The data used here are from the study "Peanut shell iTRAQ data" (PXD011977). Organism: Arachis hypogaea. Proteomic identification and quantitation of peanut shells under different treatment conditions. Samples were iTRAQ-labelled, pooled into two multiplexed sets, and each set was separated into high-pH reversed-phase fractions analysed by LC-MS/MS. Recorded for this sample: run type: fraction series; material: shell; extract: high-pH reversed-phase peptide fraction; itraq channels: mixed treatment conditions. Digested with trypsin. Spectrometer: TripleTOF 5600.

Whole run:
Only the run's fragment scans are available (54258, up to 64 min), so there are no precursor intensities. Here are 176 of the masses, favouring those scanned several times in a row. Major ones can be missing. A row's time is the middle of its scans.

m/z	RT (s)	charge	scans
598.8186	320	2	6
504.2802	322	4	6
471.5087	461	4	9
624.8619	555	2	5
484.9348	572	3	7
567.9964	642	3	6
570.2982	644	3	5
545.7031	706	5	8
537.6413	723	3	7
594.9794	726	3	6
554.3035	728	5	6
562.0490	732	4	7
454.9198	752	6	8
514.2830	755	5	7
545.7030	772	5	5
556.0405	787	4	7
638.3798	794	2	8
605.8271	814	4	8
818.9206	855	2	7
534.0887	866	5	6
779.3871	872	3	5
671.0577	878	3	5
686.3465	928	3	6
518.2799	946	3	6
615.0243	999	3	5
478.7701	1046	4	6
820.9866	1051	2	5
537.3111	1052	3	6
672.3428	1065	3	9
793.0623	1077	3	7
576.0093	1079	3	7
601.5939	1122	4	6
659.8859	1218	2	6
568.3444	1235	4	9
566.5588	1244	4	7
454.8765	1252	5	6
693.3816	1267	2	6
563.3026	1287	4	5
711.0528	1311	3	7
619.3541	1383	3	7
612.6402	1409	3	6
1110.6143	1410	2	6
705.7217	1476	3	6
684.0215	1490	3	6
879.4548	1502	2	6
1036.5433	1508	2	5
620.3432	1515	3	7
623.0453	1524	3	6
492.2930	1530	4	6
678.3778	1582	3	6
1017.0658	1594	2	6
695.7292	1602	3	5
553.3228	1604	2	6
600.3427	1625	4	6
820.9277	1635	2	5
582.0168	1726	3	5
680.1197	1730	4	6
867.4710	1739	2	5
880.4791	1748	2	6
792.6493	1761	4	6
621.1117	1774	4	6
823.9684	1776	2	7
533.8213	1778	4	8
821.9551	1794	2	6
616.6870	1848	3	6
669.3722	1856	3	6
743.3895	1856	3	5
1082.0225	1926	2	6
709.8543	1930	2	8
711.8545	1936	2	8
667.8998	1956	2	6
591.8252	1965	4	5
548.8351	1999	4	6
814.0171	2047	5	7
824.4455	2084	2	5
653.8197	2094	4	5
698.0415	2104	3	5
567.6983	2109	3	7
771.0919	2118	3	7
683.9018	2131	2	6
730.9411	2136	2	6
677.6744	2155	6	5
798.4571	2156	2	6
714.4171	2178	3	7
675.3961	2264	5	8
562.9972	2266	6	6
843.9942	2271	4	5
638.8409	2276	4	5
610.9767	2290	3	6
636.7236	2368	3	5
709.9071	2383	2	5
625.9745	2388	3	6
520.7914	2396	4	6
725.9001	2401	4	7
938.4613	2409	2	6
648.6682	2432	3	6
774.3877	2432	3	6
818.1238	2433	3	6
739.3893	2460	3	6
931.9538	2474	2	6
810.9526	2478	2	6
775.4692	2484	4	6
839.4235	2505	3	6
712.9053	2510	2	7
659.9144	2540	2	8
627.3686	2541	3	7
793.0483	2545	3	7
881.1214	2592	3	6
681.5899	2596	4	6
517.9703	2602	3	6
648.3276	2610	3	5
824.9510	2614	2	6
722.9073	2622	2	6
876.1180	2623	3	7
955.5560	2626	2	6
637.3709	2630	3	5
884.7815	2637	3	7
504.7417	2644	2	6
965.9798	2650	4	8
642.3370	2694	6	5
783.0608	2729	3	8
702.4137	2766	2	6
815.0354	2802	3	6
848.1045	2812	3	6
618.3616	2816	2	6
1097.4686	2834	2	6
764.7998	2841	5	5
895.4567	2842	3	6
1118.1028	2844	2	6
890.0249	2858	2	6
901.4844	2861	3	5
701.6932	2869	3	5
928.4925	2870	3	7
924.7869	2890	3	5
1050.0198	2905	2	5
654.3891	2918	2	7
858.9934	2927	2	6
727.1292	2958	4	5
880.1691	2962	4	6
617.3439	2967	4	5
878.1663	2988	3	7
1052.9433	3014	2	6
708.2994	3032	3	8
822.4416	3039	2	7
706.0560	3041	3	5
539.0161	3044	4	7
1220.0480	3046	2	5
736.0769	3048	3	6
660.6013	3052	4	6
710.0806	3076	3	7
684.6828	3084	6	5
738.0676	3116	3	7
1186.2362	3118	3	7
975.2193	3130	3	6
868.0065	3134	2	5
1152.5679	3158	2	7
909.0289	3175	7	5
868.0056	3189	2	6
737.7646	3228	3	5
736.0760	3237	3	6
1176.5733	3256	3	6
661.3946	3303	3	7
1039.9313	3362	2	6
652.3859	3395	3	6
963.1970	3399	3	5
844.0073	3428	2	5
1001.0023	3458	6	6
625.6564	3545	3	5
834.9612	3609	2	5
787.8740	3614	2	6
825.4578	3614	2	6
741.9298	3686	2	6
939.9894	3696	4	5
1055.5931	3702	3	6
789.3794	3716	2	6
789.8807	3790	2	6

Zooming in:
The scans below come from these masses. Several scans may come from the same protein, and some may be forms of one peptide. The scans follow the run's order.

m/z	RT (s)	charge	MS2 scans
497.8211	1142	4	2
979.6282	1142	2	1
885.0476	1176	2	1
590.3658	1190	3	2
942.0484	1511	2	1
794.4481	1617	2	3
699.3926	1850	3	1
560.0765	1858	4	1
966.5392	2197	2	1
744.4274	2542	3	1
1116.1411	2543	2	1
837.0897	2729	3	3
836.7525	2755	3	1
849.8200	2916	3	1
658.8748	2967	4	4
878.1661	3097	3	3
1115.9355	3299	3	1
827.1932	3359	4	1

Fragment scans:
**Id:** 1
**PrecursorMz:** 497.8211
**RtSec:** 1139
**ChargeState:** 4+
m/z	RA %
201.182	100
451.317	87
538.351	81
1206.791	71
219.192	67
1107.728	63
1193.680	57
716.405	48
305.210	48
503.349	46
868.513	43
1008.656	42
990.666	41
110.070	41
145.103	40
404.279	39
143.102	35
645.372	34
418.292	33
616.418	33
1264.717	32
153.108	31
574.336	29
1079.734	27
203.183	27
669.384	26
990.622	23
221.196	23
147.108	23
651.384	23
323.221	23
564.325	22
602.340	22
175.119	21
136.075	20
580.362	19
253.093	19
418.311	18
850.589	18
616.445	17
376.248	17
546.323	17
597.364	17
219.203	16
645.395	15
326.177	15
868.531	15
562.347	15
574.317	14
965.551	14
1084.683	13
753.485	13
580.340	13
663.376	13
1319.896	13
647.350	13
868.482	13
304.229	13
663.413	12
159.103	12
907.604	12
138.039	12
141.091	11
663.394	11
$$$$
Fragment ions:
305.210,whole tag
418.292,b1
451.317,y1
538.351,y2
651.384,y3-18
669.384,y3
850.589,b2
907.604,b3
1008.656,b4
1079.734,a5
1107.728,b5
1206.791,b6
1319.896,b7
Proposed sequence: (+304.21)-IK(+304.21)GTVVLMSK(+304.21) (high, 99%)

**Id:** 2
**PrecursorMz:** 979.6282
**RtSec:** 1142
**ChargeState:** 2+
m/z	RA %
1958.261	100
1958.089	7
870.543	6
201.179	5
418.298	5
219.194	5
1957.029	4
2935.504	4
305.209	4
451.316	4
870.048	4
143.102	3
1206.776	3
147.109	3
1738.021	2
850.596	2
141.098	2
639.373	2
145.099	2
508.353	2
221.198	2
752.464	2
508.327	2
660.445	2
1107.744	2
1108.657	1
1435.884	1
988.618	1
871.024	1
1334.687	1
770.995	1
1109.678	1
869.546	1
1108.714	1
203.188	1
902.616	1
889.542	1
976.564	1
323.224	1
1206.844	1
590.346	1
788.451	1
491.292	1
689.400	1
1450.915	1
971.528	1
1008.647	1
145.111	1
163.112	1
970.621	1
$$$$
Fragment ions:
305.209,whole tag
418.298,b1
451.316,y1
639.373,y3
660.445,b7(2+)
752.464,y4
770.995,y9(2+)
850.596,b2
970.621,parent-18(2+)
1008.647,b4
1107.744,b5
1108.657,y8
1450.915,b8
1958.261,parent
Proposed sequence: (+304.21)-IK(+304.21)GTVVLMGK(+304.21) (fairly high, 90%)

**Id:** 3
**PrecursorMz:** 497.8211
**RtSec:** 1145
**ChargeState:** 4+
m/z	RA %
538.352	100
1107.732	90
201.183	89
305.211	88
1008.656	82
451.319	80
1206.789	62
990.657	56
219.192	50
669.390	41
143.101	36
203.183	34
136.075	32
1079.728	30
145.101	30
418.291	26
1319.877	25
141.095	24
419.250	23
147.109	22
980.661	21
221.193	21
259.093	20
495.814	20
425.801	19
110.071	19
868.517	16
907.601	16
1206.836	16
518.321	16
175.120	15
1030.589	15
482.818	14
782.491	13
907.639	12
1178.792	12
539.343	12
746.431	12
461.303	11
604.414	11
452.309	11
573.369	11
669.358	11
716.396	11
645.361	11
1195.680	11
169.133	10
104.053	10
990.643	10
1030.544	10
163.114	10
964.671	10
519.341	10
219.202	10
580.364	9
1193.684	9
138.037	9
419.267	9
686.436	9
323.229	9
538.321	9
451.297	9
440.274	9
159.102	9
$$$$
Same precursor as scan 1 and at about the same time. Recurring here: that scan's b3, b4, b5, b6, b7, y1, y2 and y3.
Fragment ions:
104.053,Imm-M
305.211,whole tag
418.291,b1
425.801,b2(2+)
451.319,y1
538.352,y2
669.390,y3
907.601,b3
980.661,a4
990.657,b4-18
1008.656,b4
1079.728,a5
1107.732,b5
1206.789,b6
1319.877,b7
Proposed sequence: (+304.21)-IK(+304.21)GTVVLMSK(+304.21) (high, 99%)

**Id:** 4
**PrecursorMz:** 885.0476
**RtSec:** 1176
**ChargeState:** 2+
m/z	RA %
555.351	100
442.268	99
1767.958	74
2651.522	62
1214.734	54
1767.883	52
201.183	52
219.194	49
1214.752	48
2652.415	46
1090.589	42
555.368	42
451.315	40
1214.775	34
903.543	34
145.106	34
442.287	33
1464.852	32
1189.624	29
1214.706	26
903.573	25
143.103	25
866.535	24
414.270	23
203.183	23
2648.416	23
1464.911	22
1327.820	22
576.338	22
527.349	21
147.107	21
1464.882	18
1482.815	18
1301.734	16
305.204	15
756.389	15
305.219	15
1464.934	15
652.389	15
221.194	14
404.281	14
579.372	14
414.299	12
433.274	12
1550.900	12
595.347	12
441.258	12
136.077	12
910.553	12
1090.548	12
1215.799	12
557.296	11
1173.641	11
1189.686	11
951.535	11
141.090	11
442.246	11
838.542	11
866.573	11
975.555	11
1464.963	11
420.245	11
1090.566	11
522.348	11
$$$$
Fragment ions:
414.270,a1
442.268,b1
451.315,y1
522.348,y2
555.351,b2
579.372,y3
838.542,a5
866.535,b5
903.543,y6
1214.734,y9
1301.734,b10-17
1327.820,y10
Proposed sequence: (+304.21)-HLPTLPNLGAK(+304.21) (high, 99%)

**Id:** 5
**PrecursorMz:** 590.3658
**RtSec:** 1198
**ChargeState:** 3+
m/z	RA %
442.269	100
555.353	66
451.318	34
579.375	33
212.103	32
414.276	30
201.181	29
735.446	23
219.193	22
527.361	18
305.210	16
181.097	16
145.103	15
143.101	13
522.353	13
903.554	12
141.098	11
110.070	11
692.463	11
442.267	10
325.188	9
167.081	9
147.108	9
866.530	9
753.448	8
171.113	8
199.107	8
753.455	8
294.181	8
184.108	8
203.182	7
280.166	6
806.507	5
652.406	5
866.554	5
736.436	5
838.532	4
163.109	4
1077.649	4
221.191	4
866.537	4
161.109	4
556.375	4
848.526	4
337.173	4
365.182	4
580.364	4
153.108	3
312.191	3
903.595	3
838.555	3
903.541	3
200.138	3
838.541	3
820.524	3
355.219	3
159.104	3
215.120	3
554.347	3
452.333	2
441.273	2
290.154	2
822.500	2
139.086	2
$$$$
The same neutral mass as scan 4, in a different charge state and at about the same time. The peaks in common include that scan's b1, b2, b5, y1, y2, y3 and y6.
Fragment ions:
110.070,Imm-H
171.113,int(LG)
181.097,int(PT-18)
184.108,int(PN-28)
199.107,int(PT)
212.103,int(PN)
294.181,int(LPT-18)
305.210,whole tag
312.191,int(LPT)
325.188,int(LPN)
414.276,a1
442.269,b1
451.318,y1
522.353,y2
527.361,a2
555.353,b2
579.375,y3
652.406,b3
692.463,y4
735.446,b4-18
753.455,b4
806.507,y5
838.541,a5
848.526,b5-18
866.537,b5
903.554,y6
Proposed sequence: (+304.21)-HLPTLPNLGAK(+304.21) (high, 99%)

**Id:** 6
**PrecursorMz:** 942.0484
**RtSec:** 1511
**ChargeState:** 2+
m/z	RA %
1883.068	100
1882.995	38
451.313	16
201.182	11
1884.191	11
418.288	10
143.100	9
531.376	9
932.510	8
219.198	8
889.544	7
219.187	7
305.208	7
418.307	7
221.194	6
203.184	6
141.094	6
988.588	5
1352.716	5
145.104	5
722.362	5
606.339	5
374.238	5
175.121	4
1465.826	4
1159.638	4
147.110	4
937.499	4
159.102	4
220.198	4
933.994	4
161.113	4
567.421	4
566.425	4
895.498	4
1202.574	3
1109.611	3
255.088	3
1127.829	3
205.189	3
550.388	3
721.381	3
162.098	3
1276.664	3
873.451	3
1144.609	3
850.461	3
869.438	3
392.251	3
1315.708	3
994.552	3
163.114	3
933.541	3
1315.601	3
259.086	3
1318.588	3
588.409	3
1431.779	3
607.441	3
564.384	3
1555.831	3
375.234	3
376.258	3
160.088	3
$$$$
Fragment ions:
451.313,y1
531.376,b2
550.388,y2
588.409,b3
889.544,b6
895.498,y5
933.541,parent-17(2+)
988.588,b7
1109.611,y7
1315.708,b10-18
1352.716,y10
1465.826,y11
Proposed sequence: (+304.21)-LIGSVDVEESVK(+304.21) (high, 99%)

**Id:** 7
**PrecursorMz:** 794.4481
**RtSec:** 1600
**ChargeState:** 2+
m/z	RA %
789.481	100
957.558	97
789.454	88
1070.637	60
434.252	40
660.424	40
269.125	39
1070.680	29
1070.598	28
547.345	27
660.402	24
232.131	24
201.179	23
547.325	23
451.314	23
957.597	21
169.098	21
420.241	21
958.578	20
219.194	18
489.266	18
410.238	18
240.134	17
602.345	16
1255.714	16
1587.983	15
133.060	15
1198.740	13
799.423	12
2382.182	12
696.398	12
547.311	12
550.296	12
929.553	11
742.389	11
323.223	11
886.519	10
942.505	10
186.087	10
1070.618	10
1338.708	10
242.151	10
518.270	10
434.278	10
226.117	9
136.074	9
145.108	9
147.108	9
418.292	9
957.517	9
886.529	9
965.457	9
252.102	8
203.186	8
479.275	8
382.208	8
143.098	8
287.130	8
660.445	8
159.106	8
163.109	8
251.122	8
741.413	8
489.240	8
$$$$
Fragment ions:
133.060,y1
232.131,y2
410.238,int(PAIQ)
434.252,b1
547.345,b2
660.424,b3
789.454,b4
799.423,y8
886.519,b5
929.553,a6
957.558,b6
1070.637,b7
1255.714,b9
Proposed sequence: (+304.21)-EILEPAIQGTVN (high, 99%)

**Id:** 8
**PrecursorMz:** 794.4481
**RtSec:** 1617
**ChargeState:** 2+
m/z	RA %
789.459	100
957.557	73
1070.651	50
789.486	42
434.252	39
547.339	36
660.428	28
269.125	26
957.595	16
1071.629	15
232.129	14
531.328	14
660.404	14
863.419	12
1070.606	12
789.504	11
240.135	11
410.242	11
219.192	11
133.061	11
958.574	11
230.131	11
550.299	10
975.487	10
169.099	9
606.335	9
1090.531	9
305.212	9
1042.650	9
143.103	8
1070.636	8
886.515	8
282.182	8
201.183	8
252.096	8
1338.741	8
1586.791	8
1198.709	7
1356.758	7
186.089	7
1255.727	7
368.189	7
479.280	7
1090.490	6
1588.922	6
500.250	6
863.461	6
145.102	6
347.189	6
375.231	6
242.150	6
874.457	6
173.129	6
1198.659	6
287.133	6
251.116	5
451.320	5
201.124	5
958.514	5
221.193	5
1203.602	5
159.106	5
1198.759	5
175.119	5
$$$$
Same precursor as scan 7 and at about the same time. The peaks in common include scan 7's b3, b4, b5, b6, b7, b9, y1 and y2.
Fragment ions:
133.061,y1
169.099,int(PA)
173.129,int(TV-28)
186.089,int(QG)
201.124,int(TV)
232.129,y2
242.150,int(IQ)
269.125,int(QGT-18)
282.182,int(PAI)
287.133,int(QGT)
305.212,whole tag
410.242,int(PAIQ)
434.252,b1
500.250,y5-18
547.339,b2
660.428,b3
789.459,b4
886.515,b5
957.557,b6
1042.650,a7
1070.636,b7
1198.709,b8
1255.727,b9
1338.741,b10-18
1356.758,b10
Proposed sequence: (+304.21)-EILEPAIQGTVN (high, 99%)

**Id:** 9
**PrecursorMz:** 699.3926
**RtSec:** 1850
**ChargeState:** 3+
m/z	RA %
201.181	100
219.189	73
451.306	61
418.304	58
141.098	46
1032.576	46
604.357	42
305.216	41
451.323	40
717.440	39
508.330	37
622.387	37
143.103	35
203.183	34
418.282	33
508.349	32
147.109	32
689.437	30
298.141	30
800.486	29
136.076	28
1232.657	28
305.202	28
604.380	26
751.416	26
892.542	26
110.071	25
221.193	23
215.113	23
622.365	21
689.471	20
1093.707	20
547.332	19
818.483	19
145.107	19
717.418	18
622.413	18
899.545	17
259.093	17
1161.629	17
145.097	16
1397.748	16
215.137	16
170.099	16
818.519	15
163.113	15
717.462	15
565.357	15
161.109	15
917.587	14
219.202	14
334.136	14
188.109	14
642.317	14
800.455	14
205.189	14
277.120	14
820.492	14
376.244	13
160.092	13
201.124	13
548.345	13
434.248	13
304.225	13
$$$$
Fragment ions:
418.304,b1
451.323,y1
547.332,b2
548.345,y2-17
565.357,y2
604.357,b3
622.387,y3
717.440,b4
751.416,y4
800.486,b5-18
818.483,b5
899.545,b6-18
1032.576,b7
1161.629,b8
1232.657,b9
Proposed sequence: (+304.21)-LEGLTVDEALEGNK(+304.21) (low, 50%); (+304.21)-LEGLTVDEAIEGNK(+304.21) (low, 50%)

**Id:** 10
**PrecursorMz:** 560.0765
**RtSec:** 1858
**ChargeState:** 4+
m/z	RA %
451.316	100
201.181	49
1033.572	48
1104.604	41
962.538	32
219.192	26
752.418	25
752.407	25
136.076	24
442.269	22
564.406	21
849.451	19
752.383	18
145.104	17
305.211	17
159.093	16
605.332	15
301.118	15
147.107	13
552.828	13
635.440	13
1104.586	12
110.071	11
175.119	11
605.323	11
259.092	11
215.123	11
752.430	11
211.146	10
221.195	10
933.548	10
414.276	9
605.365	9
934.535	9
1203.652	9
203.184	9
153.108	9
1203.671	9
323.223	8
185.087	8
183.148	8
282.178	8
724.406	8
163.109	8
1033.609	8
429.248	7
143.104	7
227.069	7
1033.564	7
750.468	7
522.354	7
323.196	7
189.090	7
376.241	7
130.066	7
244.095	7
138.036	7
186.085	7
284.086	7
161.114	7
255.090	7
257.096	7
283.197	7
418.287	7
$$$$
Fragment ions:
110.071,Imm-H
136.076,Imm-Y
186.085,int(GQ)
282.178,int(PLA)
305.211,whole tag
414.276,a1
429.248,int(FPLA)
442.269,b1
451.316,y1
564.406,y2
605.332,b2
635.440,y3
724.406,a3
750.468,y4
752.407,b3
849.451,b4
934.535,a5
962.538,b5
1033.572,b6
1104.604,b7
1203.671,b8
Proposed sequence: (+304.21)-HYFPLAAVVGQDAIK(+304.21) (high, 99%)

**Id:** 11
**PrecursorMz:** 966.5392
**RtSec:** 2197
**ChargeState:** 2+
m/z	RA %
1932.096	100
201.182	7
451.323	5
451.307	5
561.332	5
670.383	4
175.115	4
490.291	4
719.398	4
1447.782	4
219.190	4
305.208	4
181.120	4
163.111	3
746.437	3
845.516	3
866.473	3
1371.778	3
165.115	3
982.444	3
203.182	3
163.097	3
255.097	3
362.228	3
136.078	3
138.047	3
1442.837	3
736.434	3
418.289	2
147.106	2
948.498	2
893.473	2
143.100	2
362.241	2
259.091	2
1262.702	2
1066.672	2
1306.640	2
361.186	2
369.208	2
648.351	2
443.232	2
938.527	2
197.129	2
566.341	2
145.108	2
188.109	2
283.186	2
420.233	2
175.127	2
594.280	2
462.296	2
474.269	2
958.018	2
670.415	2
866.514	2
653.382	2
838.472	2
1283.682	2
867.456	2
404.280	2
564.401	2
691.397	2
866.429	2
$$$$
Fragment ions:
361.186,y3
362.228,b1
462.296,a2
474.269,y4
490.291,b2
561.332,b3
648.351,b4
670.383,y6
719.398,b5
838.472,a6
866.473,b6
948.498,b7-17
958.018,parent-17(2+)
1262.702,b10
1371.778,y13
Proposed sequence: (+304.21)-GQASAFVPSIPVLADR (high, 99%)

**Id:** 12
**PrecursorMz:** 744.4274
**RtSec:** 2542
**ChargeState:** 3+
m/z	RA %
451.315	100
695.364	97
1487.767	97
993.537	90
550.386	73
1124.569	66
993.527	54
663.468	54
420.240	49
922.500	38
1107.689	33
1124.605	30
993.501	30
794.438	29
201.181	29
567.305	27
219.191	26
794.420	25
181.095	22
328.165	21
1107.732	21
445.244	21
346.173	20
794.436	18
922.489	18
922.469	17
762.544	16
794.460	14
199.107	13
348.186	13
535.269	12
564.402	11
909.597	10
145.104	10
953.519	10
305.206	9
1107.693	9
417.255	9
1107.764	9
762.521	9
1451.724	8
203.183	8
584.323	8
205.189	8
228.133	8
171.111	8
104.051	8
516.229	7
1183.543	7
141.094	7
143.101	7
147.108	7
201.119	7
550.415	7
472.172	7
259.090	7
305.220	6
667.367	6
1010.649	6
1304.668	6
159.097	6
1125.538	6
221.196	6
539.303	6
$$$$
Fragment ions:
104.051,Imm-M
171.111,int(PT-28)
181.095,int(PT-18)
199.107,int(PT)
228.133,int(QV)
328.165,int(PTF-18)
346.173,int(PTF)
420.240,b1
445.244,int(PTFV)
451.315,y1
539.303,a2
550.386,y2
567.305,b2
663.468,y3
667.367,a3
695.364,b3
762.544,y4
794.436,b4
909.597,y5
922.489,b5
993.527,b6
1010.649,y6
1107.693,y7
1124.569,b7
1304.668,b9-18
1451.724,b10-18
Proposed sequence: (+304.21)-DFQVQAMPTFVLVK(+304.21) (high, 99%)

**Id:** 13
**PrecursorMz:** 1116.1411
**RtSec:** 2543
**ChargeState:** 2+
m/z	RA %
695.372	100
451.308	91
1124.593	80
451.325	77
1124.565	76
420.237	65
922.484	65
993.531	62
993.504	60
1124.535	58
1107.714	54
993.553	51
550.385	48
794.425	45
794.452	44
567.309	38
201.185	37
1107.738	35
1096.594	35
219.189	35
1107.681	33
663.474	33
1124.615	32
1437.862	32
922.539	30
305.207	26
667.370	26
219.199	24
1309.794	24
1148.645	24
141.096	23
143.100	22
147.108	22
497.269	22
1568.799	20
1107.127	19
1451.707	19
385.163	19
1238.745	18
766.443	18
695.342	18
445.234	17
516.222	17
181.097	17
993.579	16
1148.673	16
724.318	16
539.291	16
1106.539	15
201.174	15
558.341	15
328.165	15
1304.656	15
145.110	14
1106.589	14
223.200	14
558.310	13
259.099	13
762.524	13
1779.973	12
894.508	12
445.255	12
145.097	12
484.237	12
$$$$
The same neutral mass as scan 12, at another charge and at about the same time. The peaks in common include scan 12's b4, b5, b6, b7, y1, y2, y3 and y7.
Fragment ions:
420.237,b1
451.325,y1
550.385,y2
567.309,b2
663.474,y3
667.370,a3
695.372,b3
762.524,y4
766.443,a4
794.425,b4
922.484,b5
993.531,b6
1106.539,b7-18
1107.127,parent-18(2+)
1107.714,y7
1124.565,b7
1238.745,y8
1304.656,b9-18
1309.794,y9
1437.862,y10
1451.707,b10-18
1568.799,b11
Proposed sequence: (+304.21)-DFQVQAMPTFVLVK(+304.21) (high, 99%)

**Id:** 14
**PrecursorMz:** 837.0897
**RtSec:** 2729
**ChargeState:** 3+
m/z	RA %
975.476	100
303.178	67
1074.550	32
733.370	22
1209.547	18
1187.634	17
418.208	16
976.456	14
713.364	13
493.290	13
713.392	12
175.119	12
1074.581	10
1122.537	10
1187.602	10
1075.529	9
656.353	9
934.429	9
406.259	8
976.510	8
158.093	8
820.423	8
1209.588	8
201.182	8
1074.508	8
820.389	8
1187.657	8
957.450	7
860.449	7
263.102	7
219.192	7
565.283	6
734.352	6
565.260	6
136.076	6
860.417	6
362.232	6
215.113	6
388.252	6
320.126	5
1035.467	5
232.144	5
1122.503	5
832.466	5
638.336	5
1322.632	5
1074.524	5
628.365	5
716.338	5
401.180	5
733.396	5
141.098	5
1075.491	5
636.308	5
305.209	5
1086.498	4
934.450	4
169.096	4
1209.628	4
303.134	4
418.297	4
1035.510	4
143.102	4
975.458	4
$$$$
Fragment ions:
136.076,Imm-Y
158.093,y1-17
169.096,int(PA)
175.119,y1
215.113,y2-17
232.144,y2
263.102,int(FD)
303.178,y3
320.126,int(GFD)
401.180,y4-17
406.259,b1
418.208,y4
493.290,b2
565.283,y5
628.365,a3
636.308,y6
638.336,b3-18
656.353,b3
713.364,b4
716.338,y7-17
733.370,y7
820.389,y8
860.449,b5
934.429,y9
957.450,b6-18
975.476,b6
1035.467,y10
1074.550,b7
1122.503,y11
1187.634,b8
1209.547,y12
1322.632,y13
Proposed sequence: (+304.21)-TSYGFDVLLSSTNSPAFN(+0.98)AGR (high, 99%)

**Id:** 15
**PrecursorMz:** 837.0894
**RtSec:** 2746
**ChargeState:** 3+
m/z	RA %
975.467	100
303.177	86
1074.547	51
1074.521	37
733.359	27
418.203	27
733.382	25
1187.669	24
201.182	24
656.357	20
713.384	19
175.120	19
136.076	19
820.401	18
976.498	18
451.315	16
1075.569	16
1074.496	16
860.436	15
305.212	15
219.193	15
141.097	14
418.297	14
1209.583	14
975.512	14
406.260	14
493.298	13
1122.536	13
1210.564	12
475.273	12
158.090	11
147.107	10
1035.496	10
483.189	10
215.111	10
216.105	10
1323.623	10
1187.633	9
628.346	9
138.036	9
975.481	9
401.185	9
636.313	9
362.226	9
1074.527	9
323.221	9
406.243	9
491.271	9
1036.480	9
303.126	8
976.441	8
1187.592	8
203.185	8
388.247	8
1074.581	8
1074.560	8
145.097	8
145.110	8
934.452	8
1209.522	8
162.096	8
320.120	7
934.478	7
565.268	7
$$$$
Same precursor as scan 14 and at about the same time. Shared peaks include that scan's b7, b8, y1, y3, y4, y6, y7 and y8.
Fragment ions:
136.076,Imm-Y
158.090,y1-17
175.120,y1
215.111,y2-17
303.177,y3
305.212,whole tag
401.185,y4-17
406.260,b1
418.203,y4
475.273,b2-18
483.189,int(YGFD)
493.298,b2
565.268,y5
636.313,y6
656.357,b3
713.384,b4
733.359,y7
820.401,y8
860.436,b5
934.452,y9
975.467,b6
1035.496,y10
1074.547,b7
1122.536,y11
1187.633,b8
Proposed sequence: (+304.21)-TSYGFDVLLSSTNSPAFN(+0.98)AGR (high, 99%)

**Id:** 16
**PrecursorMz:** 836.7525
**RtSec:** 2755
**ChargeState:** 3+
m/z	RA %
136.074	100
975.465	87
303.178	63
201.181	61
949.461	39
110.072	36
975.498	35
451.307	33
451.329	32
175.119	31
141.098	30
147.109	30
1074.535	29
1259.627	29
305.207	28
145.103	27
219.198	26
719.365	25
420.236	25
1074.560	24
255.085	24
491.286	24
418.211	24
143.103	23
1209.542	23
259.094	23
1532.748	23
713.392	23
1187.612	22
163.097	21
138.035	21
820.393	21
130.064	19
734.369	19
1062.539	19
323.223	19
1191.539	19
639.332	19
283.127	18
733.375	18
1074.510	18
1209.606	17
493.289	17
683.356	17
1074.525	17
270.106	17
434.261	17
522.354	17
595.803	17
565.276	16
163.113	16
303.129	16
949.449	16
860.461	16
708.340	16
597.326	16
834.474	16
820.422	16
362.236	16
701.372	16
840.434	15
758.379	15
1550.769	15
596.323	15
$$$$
Against scan 15, the neutral mass is about 1.01 Da lighter. Shared peaks include that scan's b2, b6, b7, b8, y1 and y3.
Fragment ions:
136.074,Imm-Y
175.119,y1
303.129,int(STN)
303.178,y3
493.289,b2
860.461,b5
975.465,b6
1074.535,b7
1187.612,b8
1191.539,y12-17
Proposed sequence: (+304.21)-TSYGFDVLLSSTNSPAFNAGR (fairly high, 90%)

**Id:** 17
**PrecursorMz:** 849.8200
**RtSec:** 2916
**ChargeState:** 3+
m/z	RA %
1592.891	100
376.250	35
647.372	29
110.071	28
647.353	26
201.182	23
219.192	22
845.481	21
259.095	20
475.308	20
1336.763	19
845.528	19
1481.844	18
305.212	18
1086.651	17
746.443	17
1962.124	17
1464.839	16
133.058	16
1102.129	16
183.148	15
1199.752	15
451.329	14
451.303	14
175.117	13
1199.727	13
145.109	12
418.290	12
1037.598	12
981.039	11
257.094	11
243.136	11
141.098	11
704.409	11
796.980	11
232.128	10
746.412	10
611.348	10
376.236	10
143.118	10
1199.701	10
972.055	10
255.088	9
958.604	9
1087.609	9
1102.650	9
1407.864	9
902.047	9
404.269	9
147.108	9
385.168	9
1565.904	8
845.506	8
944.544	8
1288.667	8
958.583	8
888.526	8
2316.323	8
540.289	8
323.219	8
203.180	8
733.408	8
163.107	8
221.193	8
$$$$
Fragment ions:
110.071,Imm-H
232.128,y2
243.136,int(IE)
305.212,whole tag
376.250,b1
647.372,b4
704.409,b11(2+)
746.443,b5
845.481,b14(2+)
845.506,b6
958.583,b7
972.055,b17-18(2+)
1037.598,b18(2+)
1086.651,b8
1102.129,b19(2+)
1199.701,b21-17(2+)
1199.727,b9
1336.763,b10
1464.839,b12
1592.891,b13
2316.323,b20
Proposed sequence: (+304.21)-AVGDVVLQLHAGQPLTGIEIVN (high, 99%)

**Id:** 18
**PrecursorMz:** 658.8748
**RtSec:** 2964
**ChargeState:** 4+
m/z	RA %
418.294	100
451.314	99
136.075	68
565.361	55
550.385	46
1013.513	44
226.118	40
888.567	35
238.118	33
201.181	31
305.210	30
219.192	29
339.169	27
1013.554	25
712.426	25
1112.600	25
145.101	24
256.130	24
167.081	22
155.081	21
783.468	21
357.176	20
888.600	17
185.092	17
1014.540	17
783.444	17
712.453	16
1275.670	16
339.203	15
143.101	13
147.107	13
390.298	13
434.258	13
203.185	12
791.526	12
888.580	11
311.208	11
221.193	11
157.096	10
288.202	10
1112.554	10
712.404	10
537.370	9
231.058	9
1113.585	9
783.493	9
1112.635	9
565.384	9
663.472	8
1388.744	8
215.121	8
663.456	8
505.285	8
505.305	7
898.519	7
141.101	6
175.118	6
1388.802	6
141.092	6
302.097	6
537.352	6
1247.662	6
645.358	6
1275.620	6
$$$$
Fragment ions:
136.075,Imm-Y
155.081,int(PG)
157.096,int(PS-28)
167.081,int(PS-18)
185.092,int(PS)
226.118,int(PGA)
231.058,int(N(+0.98)D)
238.118,int(PSA-18)
256.130,int(PSA)
302.097,int(AN(+0.98)D)
305.210,whole tag
339.203,int(PGAL)
357.176,int(PSAT)
390.298,a1
418.294,b1
451.314,y1
537.370,a2
550.385,y2
565.361,b2
663.472,y3
712.426,b3
783.468,b4
791.526,y5
888.580,y6
1013.513,b6
1112.600,b7
1247.662,a8
1275.670,b8
1388.744,b9
Proposed sequence: (+304.21)-IFFAN(+0.98)DVYLPSATPGALVK(+304.21) (fairly high, 95%)

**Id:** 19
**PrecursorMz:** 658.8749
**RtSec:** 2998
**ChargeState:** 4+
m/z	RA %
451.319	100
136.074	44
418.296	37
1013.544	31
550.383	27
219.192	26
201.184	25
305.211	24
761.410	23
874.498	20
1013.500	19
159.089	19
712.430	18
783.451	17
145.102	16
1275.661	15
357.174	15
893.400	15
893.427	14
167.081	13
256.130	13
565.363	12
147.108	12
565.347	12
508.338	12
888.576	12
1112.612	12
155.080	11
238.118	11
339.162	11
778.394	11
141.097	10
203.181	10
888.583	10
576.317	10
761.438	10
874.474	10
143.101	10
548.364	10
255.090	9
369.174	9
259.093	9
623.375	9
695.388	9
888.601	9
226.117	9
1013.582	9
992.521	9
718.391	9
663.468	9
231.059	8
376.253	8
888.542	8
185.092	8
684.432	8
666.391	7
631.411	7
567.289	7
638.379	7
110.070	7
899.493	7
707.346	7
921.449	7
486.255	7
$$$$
The same precursor as scan 18. The peaks in common include scan 18's b2, b3, b7, b8, y1, y2, y3 and y6.
Fragment ions:
136.074,Imm-Y
226.117,int(PGA)
238.118,int(PSA-18)
256.130,int(PSA)
305.211,whole tag
357.174,int(PSAT)
418.296,b1
451.319,y1
550.383,y2
565.347,y9-18(2+)
565.363,b2
663.468,y3
684.432,a3
712.430,b3
888.583,y6
1013.544,b6
1112.612,b7
1275.661,b8
Proposed sequence: (+304.21)-IFFAN(+0.98)DVYLPSATPGALVK(+304.21) (fairly high, 85%)

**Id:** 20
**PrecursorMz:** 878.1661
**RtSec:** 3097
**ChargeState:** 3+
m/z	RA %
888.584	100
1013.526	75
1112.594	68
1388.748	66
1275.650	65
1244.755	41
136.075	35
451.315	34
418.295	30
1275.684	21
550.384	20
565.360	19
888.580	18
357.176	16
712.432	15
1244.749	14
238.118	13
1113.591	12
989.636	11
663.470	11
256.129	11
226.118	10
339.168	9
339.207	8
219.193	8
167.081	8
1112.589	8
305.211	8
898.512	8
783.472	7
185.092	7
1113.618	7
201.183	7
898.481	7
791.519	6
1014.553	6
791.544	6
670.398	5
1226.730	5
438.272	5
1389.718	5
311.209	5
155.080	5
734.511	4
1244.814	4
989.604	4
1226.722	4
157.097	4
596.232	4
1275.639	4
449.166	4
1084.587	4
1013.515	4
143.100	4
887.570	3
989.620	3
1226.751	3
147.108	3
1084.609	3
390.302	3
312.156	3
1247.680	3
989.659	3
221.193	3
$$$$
The same neutral mass as scan 19, at another charge, but 2 min later. Recurring here: scan 19's b3, b6, b7, b8, y1, y2, y3 and y6.
Fragment ions:
136.075,Imm-Y
155.080,int(PG)
157.097,int(PS-28)
167.081,int(PS-18)
185.092,int(PS)
226.118,int(PGA)
238.118,int(PSA-18)
256.129,int(PSA)
305.211,whole tag
357.176,int(PSAT)
390.302,a1
418.295,b1
438.272,int(PGALV)
449.166,int(FAN(+0.98)D)
451.315,y1
550.384,y2
565.360,b2
663.470,y3
712.432,b3
734.511,y4
783.472,b4
791.519,y5
888.584,y6
898.512,b5
989.636,y7
1013.526,b6
1112.594,b7
1113.591,b7 iso1
1226.751,y10-18
1244.749,y10
1275.650,b8
1388.748,b9
Proposed sequence: (+304.21)-IFFAN(+0.98)DVYLPSATPGALVK(+304.21) (high, 99%)

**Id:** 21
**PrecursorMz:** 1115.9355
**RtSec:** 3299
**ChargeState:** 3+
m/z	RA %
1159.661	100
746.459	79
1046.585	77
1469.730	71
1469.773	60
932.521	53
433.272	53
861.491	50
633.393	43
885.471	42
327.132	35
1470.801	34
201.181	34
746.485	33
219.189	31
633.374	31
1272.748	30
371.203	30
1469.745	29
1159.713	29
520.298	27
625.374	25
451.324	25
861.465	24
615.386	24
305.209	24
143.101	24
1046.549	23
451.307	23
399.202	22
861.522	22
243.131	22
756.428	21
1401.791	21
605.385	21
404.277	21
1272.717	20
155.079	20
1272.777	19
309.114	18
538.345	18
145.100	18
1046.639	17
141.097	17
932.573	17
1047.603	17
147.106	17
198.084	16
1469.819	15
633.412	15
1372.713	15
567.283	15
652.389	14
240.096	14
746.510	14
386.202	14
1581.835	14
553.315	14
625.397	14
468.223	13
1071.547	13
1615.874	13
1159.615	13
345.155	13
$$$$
Fragment ions:
399.202,int(PGPF)
433.272,b1
451.324,y1
520.298,b2
538.345,y2
605.385,a3
615.386,b3-18
625.374,y3
633.393,b3
746.459,b4
756.428,y4
861.491,b5
885.471,y5
932.521,b6
1046.585,b8
1071.547,y7
1159.661,b9
1272.748,b10
1372.713,y10
1401.791,b11
1469.773,y11
Proposed sequence: (+304.21)-QSLIN(+0.98)AGGIIEQSFLPGPFSVEMSSK(+304.21) (high, 99%)

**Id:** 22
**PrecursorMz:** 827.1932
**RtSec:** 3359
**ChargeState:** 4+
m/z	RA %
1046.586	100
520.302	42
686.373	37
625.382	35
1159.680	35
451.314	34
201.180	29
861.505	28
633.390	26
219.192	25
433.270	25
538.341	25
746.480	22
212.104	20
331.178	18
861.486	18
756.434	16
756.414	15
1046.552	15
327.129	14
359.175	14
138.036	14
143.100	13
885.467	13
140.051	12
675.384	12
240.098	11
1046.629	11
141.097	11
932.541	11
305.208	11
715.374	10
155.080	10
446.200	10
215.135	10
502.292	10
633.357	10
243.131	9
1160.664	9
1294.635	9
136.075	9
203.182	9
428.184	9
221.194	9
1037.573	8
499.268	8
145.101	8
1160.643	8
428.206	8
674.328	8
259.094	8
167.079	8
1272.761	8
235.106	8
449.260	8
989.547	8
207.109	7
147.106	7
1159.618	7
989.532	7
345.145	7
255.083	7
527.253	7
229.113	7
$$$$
Fragment ions:
212.104,int(PGG)
359.175,int(PGGF)
433.270,b1
451.314,y1
502.292,b2-18
520.302,b2
538.341,y2
625.382,y3
633.390,b3
715.374,y11(2+)
746.480,b4
756.414,y4
861.505,b5
885.467,y5
932.541,b6
989.547,b7
1046.586,b8
1159.680,b9
1272.761,b10
Proposed sequence: (+304.21)-QSLIN(+0.98)AGGIIEQSFLPGGFSVEMSSK(+304.21) (high, 99%)

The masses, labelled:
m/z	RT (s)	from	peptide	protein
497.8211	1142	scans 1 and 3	(+304.21)-IK(+304.21)GTVVLMSK(+304.21)	a variant or close relative of Lipoxygenase (A0A445BMH5)
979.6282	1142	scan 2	(+304.21)-IK(+304.21)GTVVLMGK(+304.21)	Lipoxygenase (A0A445BMH5)
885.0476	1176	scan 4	(+304.21)-HLPTLPNLGAK(+304.21)	Lipoxygenase (A0A445BMH5)
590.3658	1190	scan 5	(+304.21)-HLPTLPNLGAK(+304.21)	Lipoxygenase (A0A445BMH5)
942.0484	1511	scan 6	(+304.21)-LIGSVDVEESVK(+304.21)	Mg-protoporphyrin IX chelatase (A0A444Z872)
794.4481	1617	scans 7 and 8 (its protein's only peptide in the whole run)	(+304.21)-EILEPAIQGTVN	NAD-dependent epimerase/dehydratase domain-containing protein (A0A445EVS5) (rests on one peptide)
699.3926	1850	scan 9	(+304.21)-LEGLTVDEALEGNK(+304.21) (I or L uncertain)	Lipoxygenase (A0A445BMH5)
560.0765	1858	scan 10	(+304.21)-HYFPLAAVVGQDAIK(+304.21)	Mg-protoporphyrin IX chelatase (A0A444Z872)
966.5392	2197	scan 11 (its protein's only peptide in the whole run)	(+304.21)-GQASAFVPSIPVLADR	Zinc finger CCCH domain-containing protein (A0A444YZ23) (rests on one peptide)
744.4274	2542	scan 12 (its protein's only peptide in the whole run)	(+304.21)-DFQVQAMPTFVLVK(+304.21)	Thioredoxin domain-containing protein (A0A444ZQC8) (rests on one peptide)
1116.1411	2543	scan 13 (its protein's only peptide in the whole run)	(+304.21)-DFQVQAMPTFVLVK(+304.21)	Thioredoxin domain-containing protein (A0A444ZQC8) (rests on one peptide)
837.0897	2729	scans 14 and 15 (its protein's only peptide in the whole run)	(+304.21)-TSYGFDVLLSSTNSPAFN(+0.98)AGR	Photosystem I P700 chlorophyll a apoprotein A1 (A0A445EUW8) (rests on one peptide)
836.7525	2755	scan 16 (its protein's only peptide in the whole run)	(+304.21)-TSYGFDVLLSSTNSPAFNAGR	Photosystem I P700 chlorophyll a apoprotein A1 (A0A445EUW8) (rests on one peptide)
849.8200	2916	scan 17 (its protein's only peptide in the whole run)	(+304.21)-AVGDVVLQLHAGQPLTGIEIVN	D-isomer specific 2-hydroxyacid dehydrogenase NAD-binding domain-containing protein (A0A444XBB9) (rests on one peptide)
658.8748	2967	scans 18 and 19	(+304.21)-IFFAN(+0.98)DVYLPSATPGALVK(+304.21)	Lipoxygenase (A0A445BMH5)
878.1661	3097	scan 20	(+304.21)-IFFAN(+0.98)DVYLPSATPGALVK(+304.21)	Lipoxygenase (A0A445BMH5)
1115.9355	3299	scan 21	(+304.21)-QSLIN(+0.98)AGGIIEQSFLPGPFSVEMSSK(+304.21)	Lipoxygenase (A0A445BMH5)
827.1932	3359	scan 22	(+304.21)-QSLIN(+0.98)AGGIIEQSFLPGGFSVEMSSK(+304.21)	a variant or close relative of Lipoxygenase (A0A445BMH5)

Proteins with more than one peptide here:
- Scans 1, 2, 3, 4, 5, 9, 18, 19, 20, 21 and 22: 7 peptides of Lipoxygenase (Ahy_A09g045487, A0A445BMH5) or of its close relatives.
- Scans 6 and 10: 2 peptides of Mg-protoporphyrin IX chelatase (Ahy_B05g078844, A0A444Z872). These scans cover residues 67-81 and 175-186 of its 758 residues.